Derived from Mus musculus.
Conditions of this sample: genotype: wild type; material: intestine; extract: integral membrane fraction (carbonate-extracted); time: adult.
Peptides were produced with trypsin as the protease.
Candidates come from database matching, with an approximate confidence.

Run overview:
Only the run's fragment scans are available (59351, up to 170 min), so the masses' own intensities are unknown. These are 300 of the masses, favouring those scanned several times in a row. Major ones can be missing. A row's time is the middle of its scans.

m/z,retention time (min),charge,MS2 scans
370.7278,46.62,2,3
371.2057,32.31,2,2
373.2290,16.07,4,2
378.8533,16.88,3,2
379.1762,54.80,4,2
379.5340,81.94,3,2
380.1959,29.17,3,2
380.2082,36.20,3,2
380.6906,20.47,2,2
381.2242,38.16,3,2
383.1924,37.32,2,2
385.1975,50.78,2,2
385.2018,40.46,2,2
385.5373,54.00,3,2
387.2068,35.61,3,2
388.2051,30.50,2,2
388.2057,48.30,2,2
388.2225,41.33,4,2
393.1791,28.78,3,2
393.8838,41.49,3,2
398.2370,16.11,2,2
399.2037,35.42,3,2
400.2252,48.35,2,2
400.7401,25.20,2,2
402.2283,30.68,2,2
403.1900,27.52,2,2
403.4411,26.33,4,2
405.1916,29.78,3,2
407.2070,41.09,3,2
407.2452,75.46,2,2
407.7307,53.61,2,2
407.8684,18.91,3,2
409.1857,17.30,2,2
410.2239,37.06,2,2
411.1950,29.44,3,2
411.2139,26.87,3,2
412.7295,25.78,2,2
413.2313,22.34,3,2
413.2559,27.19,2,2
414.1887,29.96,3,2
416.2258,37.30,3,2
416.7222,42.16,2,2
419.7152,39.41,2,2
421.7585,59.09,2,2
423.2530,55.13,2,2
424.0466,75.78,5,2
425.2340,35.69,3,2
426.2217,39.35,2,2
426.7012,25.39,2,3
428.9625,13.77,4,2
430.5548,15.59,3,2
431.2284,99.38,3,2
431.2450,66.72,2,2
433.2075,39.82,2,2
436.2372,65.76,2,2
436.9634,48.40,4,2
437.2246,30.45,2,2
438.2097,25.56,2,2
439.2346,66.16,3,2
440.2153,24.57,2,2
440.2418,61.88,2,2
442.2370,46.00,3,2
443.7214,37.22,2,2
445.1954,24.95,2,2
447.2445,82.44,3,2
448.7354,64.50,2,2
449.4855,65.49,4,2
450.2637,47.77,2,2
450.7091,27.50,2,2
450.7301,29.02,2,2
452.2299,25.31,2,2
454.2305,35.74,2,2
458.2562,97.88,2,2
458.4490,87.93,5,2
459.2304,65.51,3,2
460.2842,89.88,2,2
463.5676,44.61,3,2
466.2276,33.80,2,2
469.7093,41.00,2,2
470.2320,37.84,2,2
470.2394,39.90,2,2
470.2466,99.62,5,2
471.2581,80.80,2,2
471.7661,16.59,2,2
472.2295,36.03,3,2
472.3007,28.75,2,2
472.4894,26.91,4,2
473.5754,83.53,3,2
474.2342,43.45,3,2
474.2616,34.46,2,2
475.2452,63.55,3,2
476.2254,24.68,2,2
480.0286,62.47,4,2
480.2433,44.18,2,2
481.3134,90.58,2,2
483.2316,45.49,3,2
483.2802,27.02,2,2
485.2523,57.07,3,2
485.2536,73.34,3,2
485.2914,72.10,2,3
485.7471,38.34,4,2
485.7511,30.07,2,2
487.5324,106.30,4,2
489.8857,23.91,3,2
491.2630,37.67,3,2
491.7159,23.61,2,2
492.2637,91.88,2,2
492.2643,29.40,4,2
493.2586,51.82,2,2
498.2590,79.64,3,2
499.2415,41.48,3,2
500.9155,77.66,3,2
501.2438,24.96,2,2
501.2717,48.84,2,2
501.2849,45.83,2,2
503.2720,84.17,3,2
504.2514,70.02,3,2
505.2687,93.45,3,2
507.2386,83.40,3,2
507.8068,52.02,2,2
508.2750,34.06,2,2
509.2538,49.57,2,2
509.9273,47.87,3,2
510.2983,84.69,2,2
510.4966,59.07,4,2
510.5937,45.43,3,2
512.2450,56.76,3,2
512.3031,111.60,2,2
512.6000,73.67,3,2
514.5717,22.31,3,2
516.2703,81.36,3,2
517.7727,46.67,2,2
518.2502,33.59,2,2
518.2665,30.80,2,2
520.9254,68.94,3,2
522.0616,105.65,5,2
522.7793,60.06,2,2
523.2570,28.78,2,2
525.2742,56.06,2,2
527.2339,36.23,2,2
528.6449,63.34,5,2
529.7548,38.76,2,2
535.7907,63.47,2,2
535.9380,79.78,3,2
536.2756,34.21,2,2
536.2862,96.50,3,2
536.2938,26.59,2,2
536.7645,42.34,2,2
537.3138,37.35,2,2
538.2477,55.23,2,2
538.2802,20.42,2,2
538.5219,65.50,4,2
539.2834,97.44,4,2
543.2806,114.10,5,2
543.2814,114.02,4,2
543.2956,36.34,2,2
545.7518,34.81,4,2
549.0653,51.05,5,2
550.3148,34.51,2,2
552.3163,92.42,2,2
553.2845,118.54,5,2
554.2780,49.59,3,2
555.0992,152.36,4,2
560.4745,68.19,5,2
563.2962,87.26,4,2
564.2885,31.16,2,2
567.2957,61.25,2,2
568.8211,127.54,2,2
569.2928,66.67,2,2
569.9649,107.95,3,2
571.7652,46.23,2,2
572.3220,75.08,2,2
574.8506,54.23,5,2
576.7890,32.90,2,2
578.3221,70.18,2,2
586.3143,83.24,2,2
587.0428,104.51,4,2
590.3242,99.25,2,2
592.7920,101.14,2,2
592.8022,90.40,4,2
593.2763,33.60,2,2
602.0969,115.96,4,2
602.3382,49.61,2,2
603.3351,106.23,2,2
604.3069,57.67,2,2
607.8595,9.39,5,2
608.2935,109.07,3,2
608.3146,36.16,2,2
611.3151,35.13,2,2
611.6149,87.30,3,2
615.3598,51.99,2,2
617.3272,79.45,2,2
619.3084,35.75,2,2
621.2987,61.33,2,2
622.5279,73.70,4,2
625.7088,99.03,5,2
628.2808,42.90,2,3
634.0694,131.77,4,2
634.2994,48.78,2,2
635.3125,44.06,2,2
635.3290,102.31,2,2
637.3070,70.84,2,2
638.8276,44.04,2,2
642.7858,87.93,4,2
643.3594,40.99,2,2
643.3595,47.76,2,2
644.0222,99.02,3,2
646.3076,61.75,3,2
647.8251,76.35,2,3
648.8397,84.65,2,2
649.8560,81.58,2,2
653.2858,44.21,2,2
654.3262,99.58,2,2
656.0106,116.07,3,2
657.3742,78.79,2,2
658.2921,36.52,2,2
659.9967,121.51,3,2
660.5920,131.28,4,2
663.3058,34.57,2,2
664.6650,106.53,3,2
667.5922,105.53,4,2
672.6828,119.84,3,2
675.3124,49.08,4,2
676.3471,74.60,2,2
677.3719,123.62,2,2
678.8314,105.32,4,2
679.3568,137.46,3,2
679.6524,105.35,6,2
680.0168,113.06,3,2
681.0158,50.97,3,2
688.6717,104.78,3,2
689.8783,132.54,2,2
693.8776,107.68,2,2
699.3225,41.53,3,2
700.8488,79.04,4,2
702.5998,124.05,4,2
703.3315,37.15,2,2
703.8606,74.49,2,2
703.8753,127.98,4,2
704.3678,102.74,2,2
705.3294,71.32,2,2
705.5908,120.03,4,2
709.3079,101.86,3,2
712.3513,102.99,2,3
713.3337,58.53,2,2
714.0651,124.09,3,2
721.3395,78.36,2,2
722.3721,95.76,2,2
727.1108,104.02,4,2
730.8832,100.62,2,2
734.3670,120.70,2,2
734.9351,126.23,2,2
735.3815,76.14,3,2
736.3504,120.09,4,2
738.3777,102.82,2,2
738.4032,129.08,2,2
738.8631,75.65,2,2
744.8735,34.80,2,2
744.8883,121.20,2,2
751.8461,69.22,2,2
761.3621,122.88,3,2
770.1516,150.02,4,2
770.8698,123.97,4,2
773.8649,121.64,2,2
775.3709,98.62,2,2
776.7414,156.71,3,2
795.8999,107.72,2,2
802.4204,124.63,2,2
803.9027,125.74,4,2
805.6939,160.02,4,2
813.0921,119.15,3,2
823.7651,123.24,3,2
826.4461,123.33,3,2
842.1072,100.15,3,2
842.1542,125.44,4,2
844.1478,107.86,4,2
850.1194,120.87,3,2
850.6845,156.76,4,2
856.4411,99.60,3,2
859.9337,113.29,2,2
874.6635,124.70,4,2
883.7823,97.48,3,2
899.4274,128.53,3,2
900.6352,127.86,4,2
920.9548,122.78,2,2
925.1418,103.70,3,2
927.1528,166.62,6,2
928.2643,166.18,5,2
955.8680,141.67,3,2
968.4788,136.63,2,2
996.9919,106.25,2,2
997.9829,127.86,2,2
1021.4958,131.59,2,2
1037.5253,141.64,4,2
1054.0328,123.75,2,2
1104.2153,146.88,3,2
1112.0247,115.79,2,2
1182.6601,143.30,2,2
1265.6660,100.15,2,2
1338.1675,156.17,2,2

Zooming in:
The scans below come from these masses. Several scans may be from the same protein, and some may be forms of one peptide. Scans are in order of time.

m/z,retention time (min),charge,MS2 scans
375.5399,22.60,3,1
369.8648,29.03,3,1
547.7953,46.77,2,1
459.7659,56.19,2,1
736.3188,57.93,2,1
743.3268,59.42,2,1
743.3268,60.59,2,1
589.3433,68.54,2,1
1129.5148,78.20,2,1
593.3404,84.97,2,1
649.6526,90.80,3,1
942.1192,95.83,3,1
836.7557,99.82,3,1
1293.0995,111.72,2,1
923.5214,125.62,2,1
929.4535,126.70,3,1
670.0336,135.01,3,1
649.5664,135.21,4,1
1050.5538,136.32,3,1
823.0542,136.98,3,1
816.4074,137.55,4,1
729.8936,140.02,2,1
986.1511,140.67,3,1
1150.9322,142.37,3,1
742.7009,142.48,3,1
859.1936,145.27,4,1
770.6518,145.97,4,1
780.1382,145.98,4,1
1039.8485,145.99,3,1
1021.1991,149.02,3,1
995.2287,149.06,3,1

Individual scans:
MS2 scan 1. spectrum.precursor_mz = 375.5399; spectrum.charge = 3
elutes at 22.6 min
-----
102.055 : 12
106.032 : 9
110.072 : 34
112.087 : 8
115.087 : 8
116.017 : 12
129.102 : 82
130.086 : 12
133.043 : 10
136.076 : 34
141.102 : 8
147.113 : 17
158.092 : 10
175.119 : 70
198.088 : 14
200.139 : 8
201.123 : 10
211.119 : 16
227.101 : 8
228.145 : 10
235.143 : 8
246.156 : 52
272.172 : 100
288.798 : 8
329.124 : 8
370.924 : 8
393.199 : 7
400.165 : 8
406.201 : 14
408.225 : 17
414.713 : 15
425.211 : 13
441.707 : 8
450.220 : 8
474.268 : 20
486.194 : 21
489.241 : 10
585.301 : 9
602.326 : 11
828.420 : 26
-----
Peak identities:
imm(E): 102.055
imm(R-NH3): 112.087
a2: 141.102
y1-NH3: 158.092
y1: 175.119
b5²⁺: 235.143
y8-NH3²⁺: 406.201
y8²⁺: 414.713
y5: 585.301
y8: 828.420
Peptide call: APKTAAPPSER
Estimated confidence: fairly confident

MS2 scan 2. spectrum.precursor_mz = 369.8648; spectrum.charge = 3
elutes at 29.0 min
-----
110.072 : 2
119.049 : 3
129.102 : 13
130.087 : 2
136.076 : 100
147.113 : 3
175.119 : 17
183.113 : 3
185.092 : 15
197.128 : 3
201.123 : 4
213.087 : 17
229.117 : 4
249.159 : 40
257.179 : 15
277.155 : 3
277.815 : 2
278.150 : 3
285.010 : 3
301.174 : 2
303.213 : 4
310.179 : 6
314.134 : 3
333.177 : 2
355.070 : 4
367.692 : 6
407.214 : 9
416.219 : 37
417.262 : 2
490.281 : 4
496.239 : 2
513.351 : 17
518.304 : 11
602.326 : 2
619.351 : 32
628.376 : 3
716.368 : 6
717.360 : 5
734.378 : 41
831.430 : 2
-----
Peak identities:
imm(Y): 136.076
y1: 175.119
internal-PD-CO: 185.092
internal-PD: 213.087
a2: 249.159
b2: 277.155
y7³⁺: 277.815
y5-H2O²⁺: 301.174
y2: 303.213
y5²⁺: 310.179
internal-PDT: 314.134
y6²⁺: 367.692
y7-H2O²⁺: 407.214
y7²⁺: 416.219
y4: 518.304
y5-NH3: 602.326
y5: 619.351
y6-H2O: 716.368
y6: 734.378
y7: 831.430
Peptide call: LYPDTTNKR
Estimated confidence: confident

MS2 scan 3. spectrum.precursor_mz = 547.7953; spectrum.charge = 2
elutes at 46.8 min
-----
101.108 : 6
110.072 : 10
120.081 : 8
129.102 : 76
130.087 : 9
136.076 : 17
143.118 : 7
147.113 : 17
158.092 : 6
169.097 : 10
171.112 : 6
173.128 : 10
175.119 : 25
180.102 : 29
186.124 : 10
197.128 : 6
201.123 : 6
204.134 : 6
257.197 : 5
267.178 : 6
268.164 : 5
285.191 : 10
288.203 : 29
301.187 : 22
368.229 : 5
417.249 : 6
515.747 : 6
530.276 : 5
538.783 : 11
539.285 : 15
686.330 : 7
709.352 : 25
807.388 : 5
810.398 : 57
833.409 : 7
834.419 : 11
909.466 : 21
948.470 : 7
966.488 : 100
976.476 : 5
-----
Peak identities:
a1: 101.108
imm(Y): 136.076
y1-NH3: 158.092
b2-NH3: 169.097
internal-VT-CO: 173.128
y1: 175.119
b2: 186.124
internal-VT: 201.123
a3: 257.197
b3-H2O: 267.178
b3-NH3: 268.164
b3: 285.191
y2: 288.203
b4-H2O: 368.229
y3: 417.249
p-NH3²⁺: 539.285
y5: 709.352
b7: 807.388
y6: 810.398
y7: 909.466
y8-H2O: 948.470
y8: 966.488
Peptide call: KGVTYEELR
Estimated confidence: confident

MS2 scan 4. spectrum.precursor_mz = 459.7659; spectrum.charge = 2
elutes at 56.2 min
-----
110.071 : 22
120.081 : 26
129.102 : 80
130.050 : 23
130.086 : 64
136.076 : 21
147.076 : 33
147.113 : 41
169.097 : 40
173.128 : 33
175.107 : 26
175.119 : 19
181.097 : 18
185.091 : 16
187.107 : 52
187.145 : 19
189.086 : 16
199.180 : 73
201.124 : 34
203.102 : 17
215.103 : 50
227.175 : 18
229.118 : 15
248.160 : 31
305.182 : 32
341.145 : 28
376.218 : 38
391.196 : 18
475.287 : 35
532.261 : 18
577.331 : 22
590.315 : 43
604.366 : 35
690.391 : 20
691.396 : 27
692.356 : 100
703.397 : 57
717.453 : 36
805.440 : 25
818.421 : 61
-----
Peak identities:
y1-H2O: 129.102
y1-NH3: 130.086
y1: 147.113
y3: 305.182
y4: 376.218
Peptide call: KATEIAASK
Estimated confidence: fairly confident

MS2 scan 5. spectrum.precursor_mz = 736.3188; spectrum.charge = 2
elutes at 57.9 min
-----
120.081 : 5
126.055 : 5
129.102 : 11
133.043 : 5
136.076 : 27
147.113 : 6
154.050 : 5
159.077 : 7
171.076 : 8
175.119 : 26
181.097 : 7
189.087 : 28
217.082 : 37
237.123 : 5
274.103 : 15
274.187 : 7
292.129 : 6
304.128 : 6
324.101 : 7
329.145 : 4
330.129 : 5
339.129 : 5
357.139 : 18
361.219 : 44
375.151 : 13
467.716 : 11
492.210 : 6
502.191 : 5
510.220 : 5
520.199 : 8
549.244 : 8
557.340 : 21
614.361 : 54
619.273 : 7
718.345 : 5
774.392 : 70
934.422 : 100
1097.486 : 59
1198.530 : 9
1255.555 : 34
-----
Peak identities:
imm(C(cam)): 133.043
imm(Y): 136.076
internal-GT: 159.077
y1: 175.119
a2: 189.087
b2: 217.082
b3: 274.103
y2: 274.187
internal-YC(cam): 324.101
b4-H2O: 357.139
y3: 361.219
b4: 375.151
y8²⁺: 467.716
b5-H2O: 520.199
y9²⁺: 549.244
y5: 557.340
y6: 614.361
y11-H2O²⁺: 619.273
y7: 774.392
y8: 934.422
y9: 1097.486
y10: 1198.530
y11: 1255.555
Peptide call: SEGTYC(cam)C(cam)GPVSVR
Estimated confidence: confident

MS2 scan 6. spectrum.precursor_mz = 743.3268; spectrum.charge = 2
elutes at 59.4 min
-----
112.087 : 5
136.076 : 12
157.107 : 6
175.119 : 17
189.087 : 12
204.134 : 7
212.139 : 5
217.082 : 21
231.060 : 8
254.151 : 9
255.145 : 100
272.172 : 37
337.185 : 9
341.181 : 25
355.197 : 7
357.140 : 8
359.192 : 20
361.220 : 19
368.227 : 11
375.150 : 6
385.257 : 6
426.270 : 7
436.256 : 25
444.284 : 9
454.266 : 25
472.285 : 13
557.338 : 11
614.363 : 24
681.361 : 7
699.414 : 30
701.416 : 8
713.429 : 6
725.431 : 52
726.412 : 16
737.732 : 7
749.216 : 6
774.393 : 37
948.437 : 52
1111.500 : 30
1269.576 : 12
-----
Against scan 5, the neutral mass is about 14.02 Da heavier. The peaks in common include that scan's b2, b4, y1, y3, y5, y6 and y7. Shifted by that mass: scan 5's y8 to 948.437, y9 to 1111.500, y11 to 1269.576.
Peak identities:
imm(R-NH3): 112.087
imm(Y): 136.076
y1-H2O: 157.107
y1: 175.119
a2: 189.087
b2: 217.082
internal-GPV: 254.151
internal-GPVS: 341.181
b4-H2O: 357.140
y3: 361.220
b4: 375.150
y5: 557.338
y6: 614.363
y7: 774.393
y8: 948.437
y9: 1111.500
y11: 1269.576
Peptide call: SEGTYC(pam)C(cam)GPVSVR
Estimated confidence: fairly confident

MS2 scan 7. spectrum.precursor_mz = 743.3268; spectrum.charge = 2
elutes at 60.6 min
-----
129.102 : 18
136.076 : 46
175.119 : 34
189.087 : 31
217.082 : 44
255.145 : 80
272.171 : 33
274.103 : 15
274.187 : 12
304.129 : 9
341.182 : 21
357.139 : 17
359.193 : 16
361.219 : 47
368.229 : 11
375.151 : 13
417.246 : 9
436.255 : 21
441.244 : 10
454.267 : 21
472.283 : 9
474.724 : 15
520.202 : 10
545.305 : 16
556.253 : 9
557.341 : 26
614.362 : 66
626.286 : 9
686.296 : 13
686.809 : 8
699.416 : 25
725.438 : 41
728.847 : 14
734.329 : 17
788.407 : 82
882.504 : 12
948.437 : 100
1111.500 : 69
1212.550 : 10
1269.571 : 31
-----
The same precursor as scan 6. A modification may sit on another residue here, which would move the fragments between the two sites. The peaks in common include scan 6's b4, y1, y3, y5, y6, y8, y9 and y11.
Peak identities:
imm(Y): 136.076
y1: 175.119
a2: 189.087
b2: 217.082
b3: 274.103
y2: 274.187
internal-GPVS: 341.182
b4-H2O: 357.139
y3: 361.219
b4: 375.151
y8²⁺: 474.724
b5-H2O: 520.202
y9²⁺: 556.253
y5: 557.341
y6: 614.362
y11-H2O²⁺: 626.286
y7: 788.407
y8: 948.437
y9: 1111.500
y10: 1212.550
y11: 1269.571
Peptide call: SEGTYC(cam)C(pam)GPVSVR
Estimated confidence: fairly confident

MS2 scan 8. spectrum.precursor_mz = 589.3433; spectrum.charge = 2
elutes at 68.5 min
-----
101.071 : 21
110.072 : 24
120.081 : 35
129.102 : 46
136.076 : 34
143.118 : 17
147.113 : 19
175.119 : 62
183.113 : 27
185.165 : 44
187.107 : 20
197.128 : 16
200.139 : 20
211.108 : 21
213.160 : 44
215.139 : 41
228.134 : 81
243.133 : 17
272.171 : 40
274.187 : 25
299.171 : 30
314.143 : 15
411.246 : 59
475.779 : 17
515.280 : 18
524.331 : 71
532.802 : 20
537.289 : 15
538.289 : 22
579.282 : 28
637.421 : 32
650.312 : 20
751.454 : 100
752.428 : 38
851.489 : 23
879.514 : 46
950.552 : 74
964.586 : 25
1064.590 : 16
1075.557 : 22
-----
Peak identities:
imm(Q): 101.071
imm(H): 110.072
y1: 175.119
a2: 200.139
b2-NH3: 211.108
b2: 228.134
y2: 274.187
b3: 299.171
internal-NAQ: 314.143
y3: 411.246
y8²⁺: 475.779
y4: 524.331
y9²⁺: 532.802
y6: 751.454
y7: 879.514
y8: 950.552
y9: 1064.590
Peptide call: LNAQNIIHVR
Estimated confidence: confident

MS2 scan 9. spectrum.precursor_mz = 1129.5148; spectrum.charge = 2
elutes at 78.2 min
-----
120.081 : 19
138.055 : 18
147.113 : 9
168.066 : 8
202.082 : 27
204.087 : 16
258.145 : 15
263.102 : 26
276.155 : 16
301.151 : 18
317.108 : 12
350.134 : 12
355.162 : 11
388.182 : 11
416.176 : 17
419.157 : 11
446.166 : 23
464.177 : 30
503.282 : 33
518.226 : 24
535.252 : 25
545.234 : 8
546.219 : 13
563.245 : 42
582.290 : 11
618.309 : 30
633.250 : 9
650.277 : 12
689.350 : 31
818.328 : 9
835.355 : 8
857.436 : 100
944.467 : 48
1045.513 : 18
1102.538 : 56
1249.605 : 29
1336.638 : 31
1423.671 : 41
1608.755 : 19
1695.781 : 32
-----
Peak identities:
imm(F): 120.081
y1: 147.113
internal-SN: 202.082
y2-H2O: 258.145
b2: 263.102
y2: 276.155
internal-SNV: 301.151
internal-DSN: 317.108
b3: 350.134
internal-PAAD: 355.162
internal-SNVS: 388.182
internal-DSNV: 416.176
b4-H2O: 446.166
b4: 464.177
y4: 503.282
a5: 535.252
b5-H2O: 545.234
b5-NH3: 546.219
b5: 563.245
internal-PAADNI: 582.290
y5: 618.309
b6-NH3: 633.250
b6: 650.277
y6: 689.350
b8-NH3: 818.328
b8: 835.355
y8: 857.436
y9: 944.467
y10: 1045.513
y11: 1102.538
y12: 1249.605
y13: 1336.638
y14: 1423.671
y16: 1608.755
y17: 1695.781
Peptide call: FDSNVSGQSSFGTSPAADNIEK
Estimated confidence: confident

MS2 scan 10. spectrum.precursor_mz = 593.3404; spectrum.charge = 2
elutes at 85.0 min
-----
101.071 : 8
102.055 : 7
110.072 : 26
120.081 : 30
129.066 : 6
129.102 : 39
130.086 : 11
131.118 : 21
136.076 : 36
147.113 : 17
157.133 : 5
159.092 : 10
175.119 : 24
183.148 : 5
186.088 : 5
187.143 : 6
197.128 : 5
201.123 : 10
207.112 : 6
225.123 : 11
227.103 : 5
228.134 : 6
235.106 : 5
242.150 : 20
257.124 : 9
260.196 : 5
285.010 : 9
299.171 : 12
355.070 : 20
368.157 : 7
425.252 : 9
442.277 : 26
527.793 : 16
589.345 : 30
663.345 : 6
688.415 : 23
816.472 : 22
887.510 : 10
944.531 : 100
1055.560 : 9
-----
Peak identities:
imm(Q): 101.071
imm(F): 120.081
internal-GA: 129.066
y1: 175.119
internal-QG: 186.088
b2-NH3: 225.123
internal-QV: 228.134
b2: 242.150
internal-QGA: 257.124
b3: 299.171
y4-NH3: 425.252
y4: 442.277
y5: 589.345
y6: 688.415
y7: 816.472
y8: 887.510
y9: 944.531
y10-NH3: 1055.560
Peptide call: IQGAQVFPGIR
Estimated confidence: confident

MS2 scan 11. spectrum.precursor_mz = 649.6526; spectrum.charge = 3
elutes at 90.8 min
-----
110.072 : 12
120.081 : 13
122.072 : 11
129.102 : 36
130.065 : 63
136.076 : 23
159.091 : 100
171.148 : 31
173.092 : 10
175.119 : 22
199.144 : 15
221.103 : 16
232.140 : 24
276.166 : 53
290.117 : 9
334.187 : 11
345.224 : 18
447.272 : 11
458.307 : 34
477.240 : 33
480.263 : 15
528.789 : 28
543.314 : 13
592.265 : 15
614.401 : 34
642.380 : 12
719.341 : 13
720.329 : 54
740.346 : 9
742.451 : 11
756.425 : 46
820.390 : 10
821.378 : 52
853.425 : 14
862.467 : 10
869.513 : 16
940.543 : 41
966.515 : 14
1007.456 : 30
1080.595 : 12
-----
Peak identities:
a2: 171.148
y1: 175.119
b2: 199.144
y2: 232.140
y3: 345.224
y4: 458.307
y6: 614.401
y7: 742.451
Peptide call: VVSAMVNC(cam)NDDQGVLLGR
Estimated confidence: fairly confident

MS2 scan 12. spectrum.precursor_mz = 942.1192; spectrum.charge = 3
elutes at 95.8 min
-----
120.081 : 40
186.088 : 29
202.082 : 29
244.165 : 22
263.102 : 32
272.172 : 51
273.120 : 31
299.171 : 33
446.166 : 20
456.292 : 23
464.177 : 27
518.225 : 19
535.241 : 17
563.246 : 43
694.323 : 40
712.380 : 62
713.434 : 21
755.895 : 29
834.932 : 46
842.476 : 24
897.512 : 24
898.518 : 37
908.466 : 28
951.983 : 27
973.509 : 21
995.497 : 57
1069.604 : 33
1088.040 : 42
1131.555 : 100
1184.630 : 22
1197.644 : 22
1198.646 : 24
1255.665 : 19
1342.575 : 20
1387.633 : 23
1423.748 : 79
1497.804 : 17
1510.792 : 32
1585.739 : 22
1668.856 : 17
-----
Relative to scan 9, the neutral mass is about 566.32 Da heavier. The peaks in common include that scan's b2, b4 and b5. Moved by the same mass: that scan's y1 to 713.434 (y6 here), y2 to 842.476 (y7 here), y4 to 1069.604 (y9 here), y5 to 1184.630 (y10 here), y6 to 1255.665 (y11 here).
Peak identities:
imm(F): 120.081
internal-GQ: 186.088
internal-SN: 202.082
b2: 263.102
y2: 272.172
internal-SGQ: 273.120
b4-H2O: 446.166
y4: 456.292
b4: 464.177
b5: 563.246
y13²⁺: 712.380
y6: 713.434
y14²⁺: 755.895
y16²⁺: 834.932
y7: 842.476
y17²⁺: 908.466
y18²⁺: 951.983
y19²⁺: 995.497
y9: 1069.604
y21²⁺: 1088.040
y22²⁺: 1131.555
y10: 1184.630
y11: 1255.665
y13: 1423.748
y14: 1510.792
y16: 1668.856
Peptide call: FDSNVSGQSSFGTSPAADNIEKEALPR
Estimated confidence: confident

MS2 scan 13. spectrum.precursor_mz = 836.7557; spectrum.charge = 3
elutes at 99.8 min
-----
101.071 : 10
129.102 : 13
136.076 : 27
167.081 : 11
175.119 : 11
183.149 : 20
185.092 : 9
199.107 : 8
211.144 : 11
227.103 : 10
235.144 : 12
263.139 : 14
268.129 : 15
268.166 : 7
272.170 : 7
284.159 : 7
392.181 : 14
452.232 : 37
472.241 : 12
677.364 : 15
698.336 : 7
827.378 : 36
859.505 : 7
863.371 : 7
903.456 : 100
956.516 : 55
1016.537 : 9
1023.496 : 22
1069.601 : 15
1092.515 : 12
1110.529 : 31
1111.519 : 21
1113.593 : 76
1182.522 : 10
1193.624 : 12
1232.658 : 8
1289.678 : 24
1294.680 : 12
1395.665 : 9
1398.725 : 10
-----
Peak identities:
imm(Y): 136.076
internal-SP-H2O: 167.081
y1: 175.119
internal-PL-CO: 183.149
internal-SP: 185.092
internal-TP: 199.107
internal-PL: 211.144
internal-PE: 227.103
y2: 272.170
internal-PVS: 284.159
y7²⁺: 452.232
b4: 472.241
y5: 677.364
b6: 698.336
b7: 827.378
y7: 903.456
y8: 1016.537
b9: 1023.496
b10-H2O: 1092.515
b10: 1110.529
y9: 1113.593
b13: 1395.665
y12: 1398.725
Peptide call: KLDDPEEPVSPSTPLPEYELPR
Estimated confidence: confident

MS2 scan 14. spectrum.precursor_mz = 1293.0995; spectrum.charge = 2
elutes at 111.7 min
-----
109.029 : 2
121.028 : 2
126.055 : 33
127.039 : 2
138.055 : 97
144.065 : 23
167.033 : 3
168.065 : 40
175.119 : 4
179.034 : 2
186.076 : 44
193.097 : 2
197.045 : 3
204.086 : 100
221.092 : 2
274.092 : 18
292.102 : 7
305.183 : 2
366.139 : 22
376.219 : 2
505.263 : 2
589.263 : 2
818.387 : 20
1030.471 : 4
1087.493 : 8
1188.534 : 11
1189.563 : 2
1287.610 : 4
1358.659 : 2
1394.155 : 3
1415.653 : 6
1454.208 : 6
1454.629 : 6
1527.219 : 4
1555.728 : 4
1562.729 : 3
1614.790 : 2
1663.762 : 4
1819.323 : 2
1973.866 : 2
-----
Peak identities:
a2: 193.097
b2: 221.092
y3: 305.183
y4: 376.219
y5: 505.263
b6-H2O: 589.263
y8: 818.387
y10: 1030.471
y11: 1087.493
y12: 1188.534
y13: 1287.610
y14: 1358.659
y15: 1415.653
b16: 1555.728
y16: 1562.729
y17: 1663.762
Peptide call: GYEASVDSLTFGAVTGPDPSEEAGTK
Estimated confidence: confident

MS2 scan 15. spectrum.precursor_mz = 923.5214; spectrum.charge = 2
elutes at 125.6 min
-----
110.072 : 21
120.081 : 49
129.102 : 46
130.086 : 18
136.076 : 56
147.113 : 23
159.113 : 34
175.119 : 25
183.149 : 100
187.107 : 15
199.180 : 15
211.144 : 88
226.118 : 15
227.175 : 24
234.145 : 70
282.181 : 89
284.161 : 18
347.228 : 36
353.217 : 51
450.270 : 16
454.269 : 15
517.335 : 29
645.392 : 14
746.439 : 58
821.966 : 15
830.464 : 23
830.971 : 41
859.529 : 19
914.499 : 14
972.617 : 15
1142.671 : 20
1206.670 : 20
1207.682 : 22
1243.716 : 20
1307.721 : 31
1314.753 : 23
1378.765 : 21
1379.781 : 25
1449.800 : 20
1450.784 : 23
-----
Peak identities:
y1-H2O: 129.102
y1-NH3: 130.086
y1: 147.113
a2: 159.113
b2: 187.107
y2: 234.145
internal-PLA: 282.181
b3: 284.161
y3: 347.228
internal-PLAA: 353.217
b5-H2O: 450.270
internal-PLAAT: 454.269
y5: 517.335
y6: 645.392
y7: 746.439
y16-NH3²⁺: 821.966
y16²⁺: 830.464
y16²⁺ 13C: 830.971
y8: 859.529
p-H2O²⁺: 914.499
y9: 972.617
y11-CH4SO: 1142.671
y11: 1206.670
y11 13C: 1207.682
y12-CH4SO: 1243.716
y12: 1307.721
y13-CH4SO: 1314.753
y13: 1378.765
y13 13C: 1379.781
y14: 1449.800
Peptide call: SVPLAATSM(ox)LITQGLISK
Estimated confidence: confident

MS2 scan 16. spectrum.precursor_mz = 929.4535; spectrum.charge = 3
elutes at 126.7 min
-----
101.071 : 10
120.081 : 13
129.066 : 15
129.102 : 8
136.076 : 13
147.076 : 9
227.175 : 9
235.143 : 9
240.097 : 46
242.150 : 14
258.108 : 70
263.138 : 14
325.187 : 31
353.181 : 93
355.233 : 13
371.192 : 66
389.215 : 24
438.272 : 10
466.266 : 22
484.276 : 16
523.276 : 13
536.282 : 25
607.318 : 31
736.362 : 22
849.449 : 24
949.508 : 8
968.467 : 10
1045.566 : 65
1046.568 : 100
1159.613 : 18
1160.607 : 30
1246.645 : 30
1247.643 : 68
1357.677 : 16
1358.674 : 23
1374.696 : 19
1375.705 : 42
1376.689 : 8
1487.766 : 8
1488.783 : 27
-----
Peak identities:
imm(Q): 101.071
imm(F): 120.081
imm(Y): 136.076
a2: 235.143
b2: 263.138
y5: 523.276
Peptide call: VYFLNNTPC(cam)ALQWAITNEQPHGGR
Estimated confidence: tentative
Looks chimeric with: EQLLQSNPVLEAFGNAK [z=2] - b2 258.108, b3 371.192, y4 389.215, b4 484.276, y5 536.282, y6 607.318, y7 736.362, y8 849.449, y10 1045.566, y11 1159.613, y12 1246.645, y13 1374.696

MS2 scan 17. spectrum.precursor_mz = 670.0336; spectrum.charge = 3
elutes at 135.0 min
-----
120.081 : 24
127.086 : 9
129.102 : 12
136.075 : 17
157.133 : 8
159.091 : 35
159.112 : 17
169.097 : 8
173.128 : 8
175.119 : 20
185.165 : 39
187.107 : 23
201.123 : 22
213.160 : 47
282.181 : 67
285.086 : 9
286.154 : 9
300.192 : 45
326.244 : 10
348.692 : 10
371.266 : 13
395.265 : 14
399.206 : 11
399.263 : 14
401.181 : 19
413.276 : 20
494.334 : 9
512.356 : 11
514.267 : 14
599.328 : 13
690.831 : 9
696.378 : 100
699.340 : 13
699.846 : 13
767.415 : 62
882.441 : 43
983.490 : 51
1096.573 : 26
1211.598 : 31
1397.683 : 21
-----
Peak identities:
imm(W): 159.091
a2: 159.112
b2-H2O: 169.097
internal-SL-CO: 173.128
y1: 175.119
internal-LV-CO: 185.165
b2: 187.107
internal-SL: 201.123
internal-LV: 213.160
b3-H2O: 282.181
internal-VW: 286.154
b3: 300.192
internal-LVL: 326.244
y6²⁺: 348.692
a4: 371.266
y3: 399.206
b4: 399.263
internal-VWD: 401.181
internal-SLVL: 413.276
b5-H2O: 494.334
internal-LVWD: 514.267
y5: 599.328
y12-NH3²⁺: 690.831
y6: 696.378
y12²⁺: 699.340
y12²⁺ 13C: 699.846
y7: 767.415
y8: 882.441
y9: 983.490
y10: 1096.573
y11: 1211.598
y12: 1397.683
Peptide call: VSLVLVWDLTDAPSLSHR
Estimated confidence: confident

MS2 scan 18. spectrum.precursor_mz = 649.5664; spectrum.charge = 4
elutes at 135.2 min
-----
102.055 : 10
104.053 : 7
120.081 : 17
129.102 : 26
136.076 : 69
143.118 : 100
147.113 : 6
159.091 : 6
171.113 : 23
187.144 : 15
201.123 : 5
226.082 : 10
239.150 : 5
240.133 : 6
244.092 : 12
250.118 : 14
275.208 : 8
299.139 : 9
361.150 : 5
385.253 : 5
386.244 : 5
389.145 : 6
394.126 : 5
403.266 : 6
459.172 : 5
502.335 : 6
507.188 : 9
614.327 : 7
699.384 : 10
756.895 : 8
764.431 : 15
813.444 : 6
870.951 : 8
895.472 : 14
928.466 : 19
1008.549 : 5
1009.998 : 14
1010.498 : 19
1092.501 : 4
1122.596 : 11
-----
Peak identities:
imm(E): 102.055
imm(M): 104.053
imm(F): 120.081
y1-H2O: 129.102
imm(Y): 136.076
a2: 143.118
y1: 147.113
b2: 171.113
internal-EN-H2O: 226.082
internal-EN: 244.092
y2: 275.208
y3-H2O: 385.253
y3-NH3: 386.244
internal-YDD: 394.126
y3: 403.266
internal-DDLD: 459.172
y4: 502.335
y11²⁺: 699.384
y12²⁺: 756.895
y6: 764.431
y13²⁺: 813.444
y14²⁺: 870.951
y7: 895.472
y15²⁺: 928.466
y8: 1008.549
y16²⁺: 1009.998
y16²⁺ 13C: 1010.498
y9: 1122.596
Peptide call: GIENYYDDLDFKNIMDFVQKK
Estimated confidence: confident

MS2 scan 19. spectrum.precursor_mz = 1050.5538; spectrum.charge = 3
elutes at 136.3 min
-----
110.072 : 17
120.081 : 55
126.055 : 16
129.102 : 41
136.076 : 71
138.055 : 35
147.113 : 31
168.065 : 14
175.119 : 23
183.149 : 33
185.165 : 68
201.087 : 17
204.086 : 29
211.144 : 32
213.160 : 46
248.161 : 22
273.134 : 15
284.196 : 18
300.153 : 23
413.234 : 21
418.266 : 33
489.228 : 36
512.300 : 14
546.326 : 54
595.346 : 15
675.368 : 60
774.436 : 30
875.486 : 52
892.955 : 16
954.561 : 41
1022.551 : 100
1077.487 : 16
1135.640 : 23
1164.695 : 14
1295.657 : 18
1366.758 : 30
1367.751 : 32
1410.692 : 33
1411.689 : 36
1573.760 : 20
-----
Peak identities:
imm(F): 120.081
y1-H2O: 129.102
imm(Y): 136.076
y1: 147.113
internal-PL-CO: 183.149
a2: 185.165
internal-AE: 201.087
internal-PL: 211.144
b2: 213.160
y2: 248.161
b3: 284.196
internal-VAE: 300.153
y4: 418.266
y6: 546.326
y7: 675.368
y8: 774.436
y9: 875.486
b9: 954.561
y10: 1022.551
y11: 1135.640
b11: 1164.695
y12: 1295.657
b13: 1366.758
b13 13C: 1367.751
y13: 1410.692
y13 13C: 1411.689
y14: 1573.760
Peptide call: LVAEVSLKNPLSDPLYDC(cam)IFTVEGAGLTK
Estimated confidence: confident

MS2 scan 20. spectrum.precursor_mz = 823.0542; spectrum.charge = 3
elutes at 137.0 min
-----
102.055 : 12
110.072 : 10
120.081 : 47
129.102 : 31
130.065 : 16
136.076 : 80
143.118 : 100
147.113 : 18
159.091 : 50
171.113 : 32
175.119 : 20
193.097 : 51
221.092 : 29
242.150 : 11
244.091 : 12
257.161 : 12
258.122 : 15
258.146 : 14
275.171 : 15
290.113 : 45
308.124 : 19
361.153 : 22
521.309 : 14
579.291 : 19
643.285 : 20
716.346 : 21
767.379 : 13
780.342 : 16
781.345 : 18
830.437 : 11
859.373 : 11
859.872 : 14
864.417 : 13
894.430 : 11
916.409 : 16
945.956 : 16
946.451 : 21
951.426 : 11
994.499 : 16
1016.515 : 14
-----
Against scan 18, this peptide measures about 128.10 Da lighter. Recurring here: that scan's b2 and y1. Moved by the same mass, divided by the ion's charge: that scan's y3 to 275.171 (y2 here), y7 to 767.379 (y6 here), y9 to 994.499 (y8 here), y15²⁺ to 864.417 (y14²⁺ here), y16²⁺ to 945.956 (y15²⁺ here).
Peak identities:
imm(E): 102.055
imm(F): 120.081
y1-H2O: 129.102
imm(Y): 136.076
a2: 143.118
y1: 147.113
b2: 171.113
internal-EN: 244.091
y2-H2O: 257.161
y2-NH3: 258.146
y2: 275.171
y4: 521.309
y6: 767.379
y14²⁺: 864.417
b15²⁺: 916.409
y15²⁺: 945.956
y15²⁺ 13C: 946.451
y8: 994.499
Peptide call: GIENYYDDLDFKNIMDFVQK
Estimated confidence: fairly confident

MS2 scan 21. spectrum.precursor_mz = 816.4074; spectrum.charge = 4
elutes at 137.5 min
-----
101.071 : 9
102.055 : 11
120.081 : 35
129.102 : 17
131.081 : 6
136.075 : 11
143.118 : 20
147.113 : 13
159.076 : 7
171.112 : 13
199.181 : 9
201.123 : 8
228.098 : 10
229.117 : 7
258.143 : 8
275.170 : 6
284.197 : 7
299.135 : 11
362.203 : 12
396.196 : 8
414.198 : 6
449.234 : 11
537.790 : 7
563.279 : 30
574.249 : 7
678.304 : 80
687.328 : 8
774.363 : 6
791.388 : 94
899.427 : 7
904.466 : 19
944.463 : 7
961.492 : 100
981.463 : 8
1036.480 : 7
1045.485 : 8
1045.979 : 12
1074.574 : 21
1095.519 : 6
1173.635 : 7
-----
Peak identities:
imm(Q): 101.071
imm(E): 102.055
imm(F): 120.081
y1-H2O: 129.102
a2: 131.081
internal-GL-CO: 143.118
y1: 147.113
b2: 159.076
internal-GL: 171.112
internal-DL-CO: 201.123
b3-H2O: 228.098
internal-DL: 229.117
y2-NH3: 258.143
y2: 275.170
internal-LGI: 284.197
b4-H2O: 299.135
y3: 362.203
y7²⁺: 396.196
internal-LNEG: 414.198
y4: 449.234
y10²⁺: 537.790
y5: 563.279
b6: 574.249
y6: 678.304
b7: 687.328
y7-NH3: 774.363
y7: 791.388
y8: 904.466
y9-NH3: 944.463
y9: 961.492
b19-H2O²⁺: 1036.480
b19²⁺: 1045.485
b19²⁺ 13C: 1045.979
y10: 1074.574
y11: 1173.635
Peptide call: GTSAQELNEGLQDLDKNFEVLGILDNSSQK
Estimated confidence: fairly confident

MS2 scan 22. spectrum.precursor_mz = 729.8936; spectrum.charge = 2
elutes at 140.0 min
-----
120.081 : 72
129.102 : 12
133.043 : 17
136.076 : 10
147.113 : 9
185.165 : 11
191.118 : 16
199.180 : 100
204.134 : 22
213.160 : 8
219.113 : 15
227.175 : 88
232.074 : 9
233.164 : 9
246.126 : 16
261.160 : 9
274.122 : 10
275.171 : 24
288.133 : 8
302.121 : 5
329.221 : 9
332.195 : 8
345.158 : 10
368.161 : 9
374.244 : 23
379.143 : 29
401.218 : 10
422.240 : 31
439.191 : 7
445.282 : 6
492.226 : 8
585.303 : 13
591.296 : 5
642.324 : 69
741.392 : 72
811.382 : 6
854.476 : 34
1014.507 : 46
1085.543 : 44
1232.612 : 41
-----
Peak identities:
imm(F): 120.081
y1-H2O: 129.102
imm(C(cam)): 133.043
imm(Y): 136.076
y1: 147.113
internal-IV-CO: 185.165
internal-FA-CO: 191.118
a2: 199.180
y2: 204.134
internal-IV: 213.160
internal-FA: 219.113
b2: 227.175
internal-AC(cam): 232.074
internal-LF-CO: 233.164
internal-C(cam)I-CO: 246.126
internal-LF: 261.160
internal-C(cam)I: 274.122
y3: 275.171
internal-LFA: 332.195
internal-AC(cam)I: 345.158
internal-GYF: 368.161
b3: 374.244
internal-FAC(cam): 379.143
y4: 422.240
b4: 445.282
internal-LFAC(cam): 492.226
y5: 585.303
y6: 642.324
y7: 741.392
y8: 854.476
y9: 1014.507
y10: 1085.543
y11: 1232.612
Peptide call: LLFAC(cam)IVGYFAGK
Estimated confidence: confident

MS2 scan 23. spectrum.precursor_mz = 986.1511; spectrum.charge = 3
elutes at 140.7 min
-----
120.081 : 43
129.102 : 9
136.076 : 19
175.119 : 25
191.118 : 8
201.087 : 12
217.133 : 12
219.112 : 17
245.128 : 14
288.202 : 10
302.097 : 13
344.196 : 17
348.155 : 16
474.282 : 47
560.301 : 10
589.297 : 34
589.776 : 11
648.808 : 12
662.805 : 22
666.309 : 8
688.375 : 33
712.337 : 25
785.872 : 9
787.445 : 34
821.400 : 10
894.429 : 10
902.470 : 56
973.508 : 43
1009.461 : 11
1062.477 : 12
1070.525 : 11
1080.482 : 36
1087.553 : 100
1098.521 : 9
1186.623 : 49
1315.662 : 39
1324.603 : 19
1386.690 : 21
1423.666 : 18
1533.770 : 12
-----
Peak identities:
imm(F): 120.081
imm(Y): 136.076
y1: 175.119
internal-FA-CO: 191.118
internal-AE: 201.087
internal-PF-CO: 217.133
internal-FA: 219.112
internal-PF: 245.128
y2: 288.202
b3: 302.097
internal-PFV: 344.196
internal-FAE: 348.155
y3: 474.282
b12²⁺: 662.805
y5: 688.375
b13²⁺: 712.337
b14²⁺: 785.872
y6: 787.445
b15²⁺: 821.400
b8: 894.429
y7: 902.470
y8: 973.508
b10-H2O: 1062.477
y9-NH3: 1070.525
b10: 1080.482
y9: 1087.553
y10: 1186.623
y11: 1315.662
b12: 1324.603
y12: 1386.690
b13: 1423.666
y13: 1533.770
Peptide call: EGDLSTKYDAPFVFAEVNADVVDWIR
Estimated confidence: confident

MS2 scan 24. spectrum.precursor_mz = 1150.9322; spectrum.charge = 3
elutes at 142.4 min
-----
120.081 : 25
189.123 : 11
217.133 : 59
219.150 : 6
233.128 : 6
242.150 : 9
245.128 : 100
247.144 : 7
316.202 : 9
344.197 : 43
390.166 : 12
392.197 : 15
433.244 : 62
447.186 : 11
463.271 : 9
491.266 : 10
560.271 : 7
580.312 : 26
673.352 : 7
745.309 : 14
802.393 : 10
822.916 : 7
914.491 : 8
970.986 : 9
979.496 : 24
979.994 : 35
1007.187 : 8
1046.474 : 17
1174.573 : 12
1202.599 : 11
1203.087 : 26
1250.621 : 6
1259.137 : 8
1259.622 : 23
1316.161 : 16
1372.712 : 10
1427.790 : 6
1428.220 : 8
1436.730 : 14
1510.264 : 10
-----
Peak identities:
imm(F): 120.081
y2: 189.123
internal-PFV: 344.197
internal-PYE: 390.166
internal-FPF: 392.197
y4: 433.244
internal-PYEG: 447.186
internal-FPFV: 491.266
internal-PYEGL: 560.271
y5: 580.312
internal-PYEGLL: 673.352
b6: 745.309
b17-NH3²⁺: 970.986
b17²⁺: 979.496
b17²⁺ 13C: 979.994
b9: 1046.474
b10: 1174.573
b22-NH3²⁺: 1250.621
b22²⁺: 1259.137
Peptide call: QSREEDTSLKLENLSLNPYEGLLLQFPFVA
Estimated confidence: fairly confident

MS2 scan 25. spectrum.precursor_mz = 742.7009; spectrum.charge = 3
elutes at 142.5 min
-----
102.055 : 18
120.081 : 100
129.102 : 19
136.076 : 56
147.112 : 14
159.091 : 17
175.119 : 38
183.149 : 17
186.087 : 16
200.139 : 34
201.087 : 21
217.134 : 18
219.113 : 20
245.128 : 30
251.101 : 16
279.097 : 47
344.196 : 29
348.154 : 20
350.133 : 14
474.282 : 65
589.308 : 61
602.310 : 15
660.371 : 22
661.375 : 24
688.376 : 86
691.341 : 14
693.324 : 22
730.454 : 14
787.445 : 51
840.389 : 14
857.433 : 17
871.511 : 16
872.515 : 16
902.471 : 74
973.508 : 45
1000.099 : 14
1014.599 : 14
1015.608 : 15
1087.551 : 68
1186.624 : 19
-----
Compared with scan 23, this peptide measures about 730.35 Da lighter. Recurring here: that scan's y1, y3, y5, y6, y7, y8, y9 and y10. Moved by the same mass: that scan's b10 to 350.133 (b3 here), b13 to 693.324 (b6 here).
Peak identities:
imm(E): 102.055
imm(F): 120.081
imm(Y): 136.076
imm(W): 159.091
y1: 175.119
internal-NA: 186.087
internal-AE: 201.087
internal-PF-CO: 217.134
internal-FA: 219.113
internal-PF: 245.128
a2: 251.101
b2: 279.097
internal-PFV: 344.196
internal-FAE: 348.154
b3: 350.133
y3: 474.282
y4: 589.308
y5: 688.376
internal-PFVFAE: 691.341
b6: 693.324
y6: 787.445
b7: 840.389
y7: 902.471
y8: 973.508
y9: 1087.551
y10: 1186.624
Peptide call: YDAPFVFAEVNADVVDWIR
Estimated confidence: confident

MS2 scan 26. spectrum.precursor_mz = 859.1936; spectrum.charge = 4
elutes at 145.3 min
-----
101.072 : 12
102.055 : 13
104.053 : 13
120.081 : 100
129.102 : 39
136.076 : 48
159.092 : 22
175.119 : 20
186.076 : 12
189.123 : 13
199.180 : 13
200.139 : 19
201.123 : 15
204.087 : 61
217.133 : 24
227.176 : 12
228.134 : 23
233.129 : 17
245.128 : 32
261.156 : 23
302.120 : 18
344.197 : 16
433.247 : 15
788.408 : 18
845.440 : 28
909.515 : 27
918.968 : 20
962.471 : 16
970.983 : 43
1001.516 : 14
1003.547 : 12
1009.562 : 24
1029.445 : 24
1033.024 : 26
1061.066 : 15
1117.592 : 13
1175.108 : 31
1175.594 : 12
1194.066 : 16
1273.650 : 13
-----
Compared with scan 24, the neutral mass is about 17.03 Da lighter. Recurring here: that scan's y2 and y4. Shifted by that mass, divided by the ion's charge: that scan's b9 to 1029.445, b17²⁺ to 970.983.
Peak identities:
imm(Q): 101.072
imm(E): 102.055
imm(F): 120.081
imm(Y): 136.076
y2: 189.123
internal-PFV: 344.197
y4: 433.247
b17-NH3²⁺: 962.471
b17²⁺: 970.983
b9: 1029.445
b21²⁺: 1194.066
Peptide call: (pyro)-QSREEDTSLKLENLSLNPYEGLLLQFPFVA
Estimated confidence: tentative

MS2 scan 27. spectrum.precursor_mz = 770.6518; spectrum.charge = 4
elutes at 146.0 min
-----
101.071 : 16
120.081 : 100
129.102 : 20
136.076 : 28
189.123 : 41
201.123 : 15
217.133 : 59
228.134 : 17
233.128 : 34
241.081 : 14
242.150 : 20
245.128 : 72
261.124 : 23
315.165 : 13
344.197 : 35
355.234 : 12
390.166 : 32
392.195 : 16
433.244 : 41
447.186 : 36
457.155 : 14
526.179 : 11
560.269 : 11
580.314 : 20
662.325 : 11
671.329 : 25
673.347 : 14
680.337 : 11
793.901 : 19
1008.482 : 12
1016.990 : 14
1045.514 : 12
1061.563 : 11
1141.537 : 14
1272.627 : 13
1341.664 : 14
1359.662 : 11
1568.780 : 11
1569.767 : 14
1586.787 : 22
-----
Relative to scan 24, this peptide measures about 371.20 Da lighter. Recurring here: that scan's y2, y4 and y5. Shifted by that mass, divided by the ion's charge: scan 24's b17²⁺ to 793.901 (b14²⁺ here).
Peak identities:
imm(Q): 101.071
imm(F): 120.081
imm(Y): 136.076
y2: 189.123
internal-SL: 201.123
internal-FP-CO: 217.133
internal-NL: 228.134
internal-PY-CO: 233.128
b2-H2O: 241.081
internal-LQ: 242.150
internal-FP: 245.128
internal-PY: 261.124
internal-NLS: 315.165
internal-PFV: 344.197
internal-LLQ: 355.234
internal-PYE: 390.166
internal-FPF: 392.195
y4: 433.244
internal-PYEG: 447.186
b4-H2O: 457.155
internal-PYEGL: 560.269
y5: 580.314
b12-H2O²⁺: 671.329
b12²⁺: 680.337
b14²⁺: 793.901
b18-NH3²⁺: 1008.482
b18²⁺: 1016.990
b9: 1045.514
b10-H2O: 1141.537
b11: 1272.627
b12-H2O: 1341.664
b12: 1359.662
b14-H2O: 1568.780
b14-NH3: 1569.767
b14: 1586.787
Peptide call: EEDTSLKLENLSLNPYEGLLLQFPFVA
Estimated confidence: fairly confident

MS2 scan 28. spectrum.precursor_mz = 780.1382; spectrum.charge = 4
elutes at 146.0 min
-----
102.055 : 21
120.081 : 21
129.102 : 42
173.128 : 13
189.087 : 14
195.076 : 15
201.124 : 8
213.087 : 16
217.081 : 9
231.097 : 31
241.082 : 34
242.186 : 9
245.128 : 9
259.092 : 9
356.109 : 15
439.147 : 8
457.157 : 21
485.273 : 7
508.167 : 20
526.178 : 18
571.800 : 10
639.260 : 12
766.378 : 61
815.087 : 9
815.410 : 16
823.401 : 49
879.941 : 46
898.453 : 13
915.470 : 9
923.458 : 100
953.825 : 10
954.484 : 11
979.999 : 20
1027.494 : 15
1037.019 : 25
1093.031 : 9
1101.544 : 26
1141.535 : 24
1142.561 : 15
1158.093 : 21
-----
Peak identities:
a1: 102.055
imm(F): 120.081
a2: 231.097
b2-H2O: 241.082
b2: 259.092
b3-H2O: 356.109
b4-H2O: 457.157
internal-KLEN: 485.273
b8-H2O: 898.453
b9-H2O: 1027.494
b10-H2O: 1141.535
Peptide call: EEDTSLKLENLSLNPYEGLLLQFPFVA with a calcium ion in place of two protons (+37.947 Da); the site is not settled
Estimated confidence: tentative

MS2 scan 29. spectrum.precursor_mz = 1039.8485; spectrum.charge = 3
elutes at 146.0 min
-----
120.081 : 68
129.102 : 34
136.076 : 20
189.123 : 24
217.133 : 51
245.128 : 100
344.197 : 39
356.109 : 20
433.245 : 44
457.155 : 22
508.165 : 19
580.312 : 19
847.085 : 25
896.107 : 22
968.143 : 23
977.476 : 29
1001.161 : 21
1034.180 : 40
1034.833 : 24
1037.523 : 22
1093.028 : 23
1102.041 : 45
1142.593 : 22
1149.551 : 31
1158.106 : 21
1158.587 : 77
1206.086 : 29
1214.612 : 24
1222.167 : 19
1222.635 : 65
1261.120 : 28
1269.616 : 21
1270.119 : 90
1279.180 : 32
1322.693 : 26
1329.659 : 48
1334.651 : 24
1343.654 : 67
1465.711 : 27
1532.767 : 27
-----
Peak identities:
imm(F): 120.081
imm(Y): 136.076
y2: 189.123
internal-PFV: 344.197
b3-H2O: 356.109
y4: 433.245
b4-H2O: 457.155
y5: 580.312
p-NH3³⁺: 1034.180
b22-NH3²⁺: 1261.120
b22²⁺: 1269.616
b23-NH3²⁺: 1334.651
Peptide call: EEDTSLKLENLSLNPYEGLLLQFPFVA + a calcium ion in place of two protons (+37.947 Da) (site open)
Estimated confidence: tentative

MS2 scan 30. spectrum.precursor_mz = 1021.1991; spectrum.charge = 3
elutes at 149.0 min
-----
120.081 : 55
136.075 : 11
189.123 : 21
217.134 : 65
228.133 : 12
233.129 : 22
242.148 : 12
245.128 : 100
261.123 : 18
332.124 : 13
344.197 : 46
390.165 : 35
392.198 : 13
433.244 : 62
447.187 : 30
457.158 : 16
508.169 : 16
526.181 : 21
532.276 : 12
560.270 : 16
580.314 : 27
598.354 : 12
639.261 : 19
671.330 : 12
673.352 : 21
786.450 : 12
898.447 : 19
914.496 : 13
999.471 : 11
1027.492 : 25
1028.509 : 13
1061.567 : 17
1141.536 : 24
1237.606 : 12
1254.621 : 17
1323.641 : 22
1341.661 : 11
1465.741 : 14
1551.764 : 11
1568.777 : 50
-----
Peak identities:
imm(F): 120.081
imm(Y): 136.075
y2: 189.123
internal-FP-CO: 217.134
internal-NL: 228.133
internal-PY-CO: 233.129
internal-LQ: 242.148
internal-FP: 245.128
internal-PY: 261.123
internal-PFV: 344.197
internal-PYE: 390.165
internal-FPF: 392.198
y4: 433.244
internal-PYEG: 447.187
b4: 457.158
b5-H2O: 526.181
internal-PYEGL: 560.270
y5: 580.314
b6-H2O: 639.261
b12²⁺: 671.330
internal-PYEGLL: 673.352
b8: 898.447
b18-NH3²⁺: 999.471
b9: 1027.492
b10: 1141.536
b11: 1254.621
b12-H2O: 1323.641
b12: 1341.661
b14-NH3: 1551.764
b14: 1568.777
Peptide call: EED(-h2o)TSLKLENLSLNPYEGLLLQFPFVA
Estimated confidence: doubtful
Not ruled out: EEDTS(-h2o)LKLENLSLNPYEGLLLQFPFVA [doubtful]; EEDT(-h2o)SLKLENLSLNPYEGLLLQFPFVA [doubtful]
The site of the modification is ambiguous.

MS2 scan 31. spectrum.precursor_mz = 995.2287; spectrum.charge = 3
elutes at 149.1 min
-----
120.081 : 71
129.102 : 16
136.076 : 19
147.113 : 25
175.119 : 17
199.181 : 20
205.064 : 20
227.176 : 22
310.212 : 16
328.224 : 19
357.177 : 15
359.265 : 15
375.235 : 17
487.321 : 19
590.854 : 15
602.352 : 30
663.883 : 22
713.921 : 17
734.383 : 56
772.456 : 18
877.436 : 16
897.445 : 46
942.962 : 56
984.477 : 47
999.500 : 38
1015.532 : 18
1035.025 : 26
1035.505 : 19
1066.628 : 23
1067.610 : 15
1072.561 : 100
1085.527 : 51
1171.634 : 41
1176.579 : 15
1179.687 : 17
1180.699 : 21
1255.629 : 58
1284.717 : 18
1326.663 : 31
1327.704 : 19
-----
Peak identities: no ion series assigned
Peptide call: unknown

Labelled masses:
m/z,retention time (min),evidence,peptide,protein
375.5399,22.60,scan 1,APKTAAPPSER,Naca
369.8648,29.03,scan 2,LYPDTTNKR,Clrn3
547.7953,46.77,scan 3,KGVTYEELR,Ociad1
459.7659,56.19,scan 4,KATEIAASK,Naca
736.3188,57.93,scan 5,SEGTYC(cam)C(cam)GPVSVR,Tgm2
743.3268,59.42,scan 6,SEGTYC(pam)C(cam)GPVSVR,Tgm2
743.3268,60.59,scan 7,SEGTYC(cam)C(pam)GPVSVR,Tgm2
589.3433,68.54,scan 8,LNAQNIIHVR,Tspan15
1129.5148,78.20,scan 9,FDSNVSGQSSFGTSPAADNIEK,Ociad1
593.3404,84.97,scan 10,IQGAQVFPGIR,Itgal
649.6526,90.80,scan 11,VVSAMVNC(cam)NDDQGVLLGR,Tgm2
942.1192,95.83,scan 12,FDSNVSGQSSFGTSPAADNIEKEALPR,Ociad1
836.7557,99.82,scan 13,KLDDPEEPVSPSTPLPEYELPR,Unc5cl
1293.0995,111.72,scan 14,GYEASVDSLTFGAVTGPDPSEEAGTK,Tgm2
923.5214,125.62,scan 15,SVPLAATSM(ox)LITQGLISK,Ociad1
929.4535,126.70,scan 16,VYFLNNTPC(cam)ALQWAITNEQPHGGR (only a guess),"Unc5cl, if the peptide is right"
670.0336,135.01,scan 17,VSLVLVWDLTDAPSLSHR,Unc5cl
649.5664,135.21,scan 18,GIENYYDDLDFKNIMDFVQKK,Tspan15
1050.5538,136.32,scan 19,LVAEVSLKNPLSDPLYDC(cam)IFTVEGAGLTK,Tgm2
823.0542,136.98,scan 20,GIENYYDDLDFKNIMDFVQK,Tspan15
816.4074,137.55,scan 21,GTSAQELNEGLQDLDKNFEVLGILDNSSQK,Clrn3
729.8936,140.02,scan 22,LLFAC(cam)IVGYFAGK,Ociad1
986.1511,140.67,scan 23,EGDLSTKYDAPFVFAEVNADVVDWIR,Tgm2
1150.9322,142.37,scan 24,QSREEDTSLKLENLSLNPYEGLLLQFPFVA,Slc3a2
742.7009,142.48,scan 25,YDAPFVFAEVNADVVDWIR,Tgm2
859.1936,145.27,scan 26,(pyro)-QSREEDTSLKLENLSLNPYEGLLLQFPFVA (uncertain),"Slc3a2, if the peptide is right"
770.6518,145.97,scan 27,EEDTSLKLENLSLNPYEGLLLQFPFVA,Slc3a2
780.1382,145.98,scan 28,EEDTSLKLENLSLNPYEGLLLQFPFVA with a calcium ion in place of two protons (+37.947 Da) (unlocalised) (only a guess),"Slc3a2, if the peptide is right"
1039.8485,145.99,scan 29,"EEDTSLKLENLSLNPYEGLLLQFPFVA and a calcium ion in place of two protons (+37.947 Da), position not fixed by the fragments (only a guess)","Slc3a2, if the peptide is right"
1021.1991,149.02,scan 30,EED(-h2o)TSLKLENLSLNPYEGLLLQFPFVA (only a guess),"Slc3a2, if the peptide is right"
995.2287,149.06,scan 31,no label,-

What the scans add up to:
- Scans 1 and 4: 2 peptides of Nascent polypeptide-associated complex subunit alpha, muscle-specific form (Naca, P70670). These scans cover residues 918-926 and 1496-1506 of its 2187 residues.
- Scans 2 and 21: 2 peptides of Clarin-3 (Clrn3, Q8BHH8). These scans cover residues 58-87 and 164-172 of its 226 residues.
- Scans 3, 9, 12, 15 and 22: 5 peptides of OCIA domain-containing protein 1 (Ociad1, Q9CRD0). These scans cover residues 47-64, 79-91, 134-160 and 197-205 of its 247 residues.
- Scans 5, 6, 7, 11, 14, 19, 23 and 25: 6 peptides of Protein-glutamine gamma-glutamyltransferase 2 (Tgm2, P21981). These scans cover residues 49-74, 223-240, 365-377, 381-406 and 602-630 of its 686 residues.
- Scans 8, 18 and 20: 3 peptides of Tetraspanin-15 (Tspan15, F7BWT7). These scans cover residues 131-151 and 208-217 of its 294 residues.
- Scans 13 and 17: 2 peptides of UNC5C-like protein (Unc5cl, E9QLC2). These scans cover residues 45-66 and 139-156 of its 518 residues. Scan 16 may belong here too.
- Scans 24 and 27: 2 peptides of Amino acid transporter heavy chain SLC3A2 (Slc3a2, P10852). These scans cover residues 497-526 of its 526 residues. Scans 26, 28, 29 and 30 may belong here too.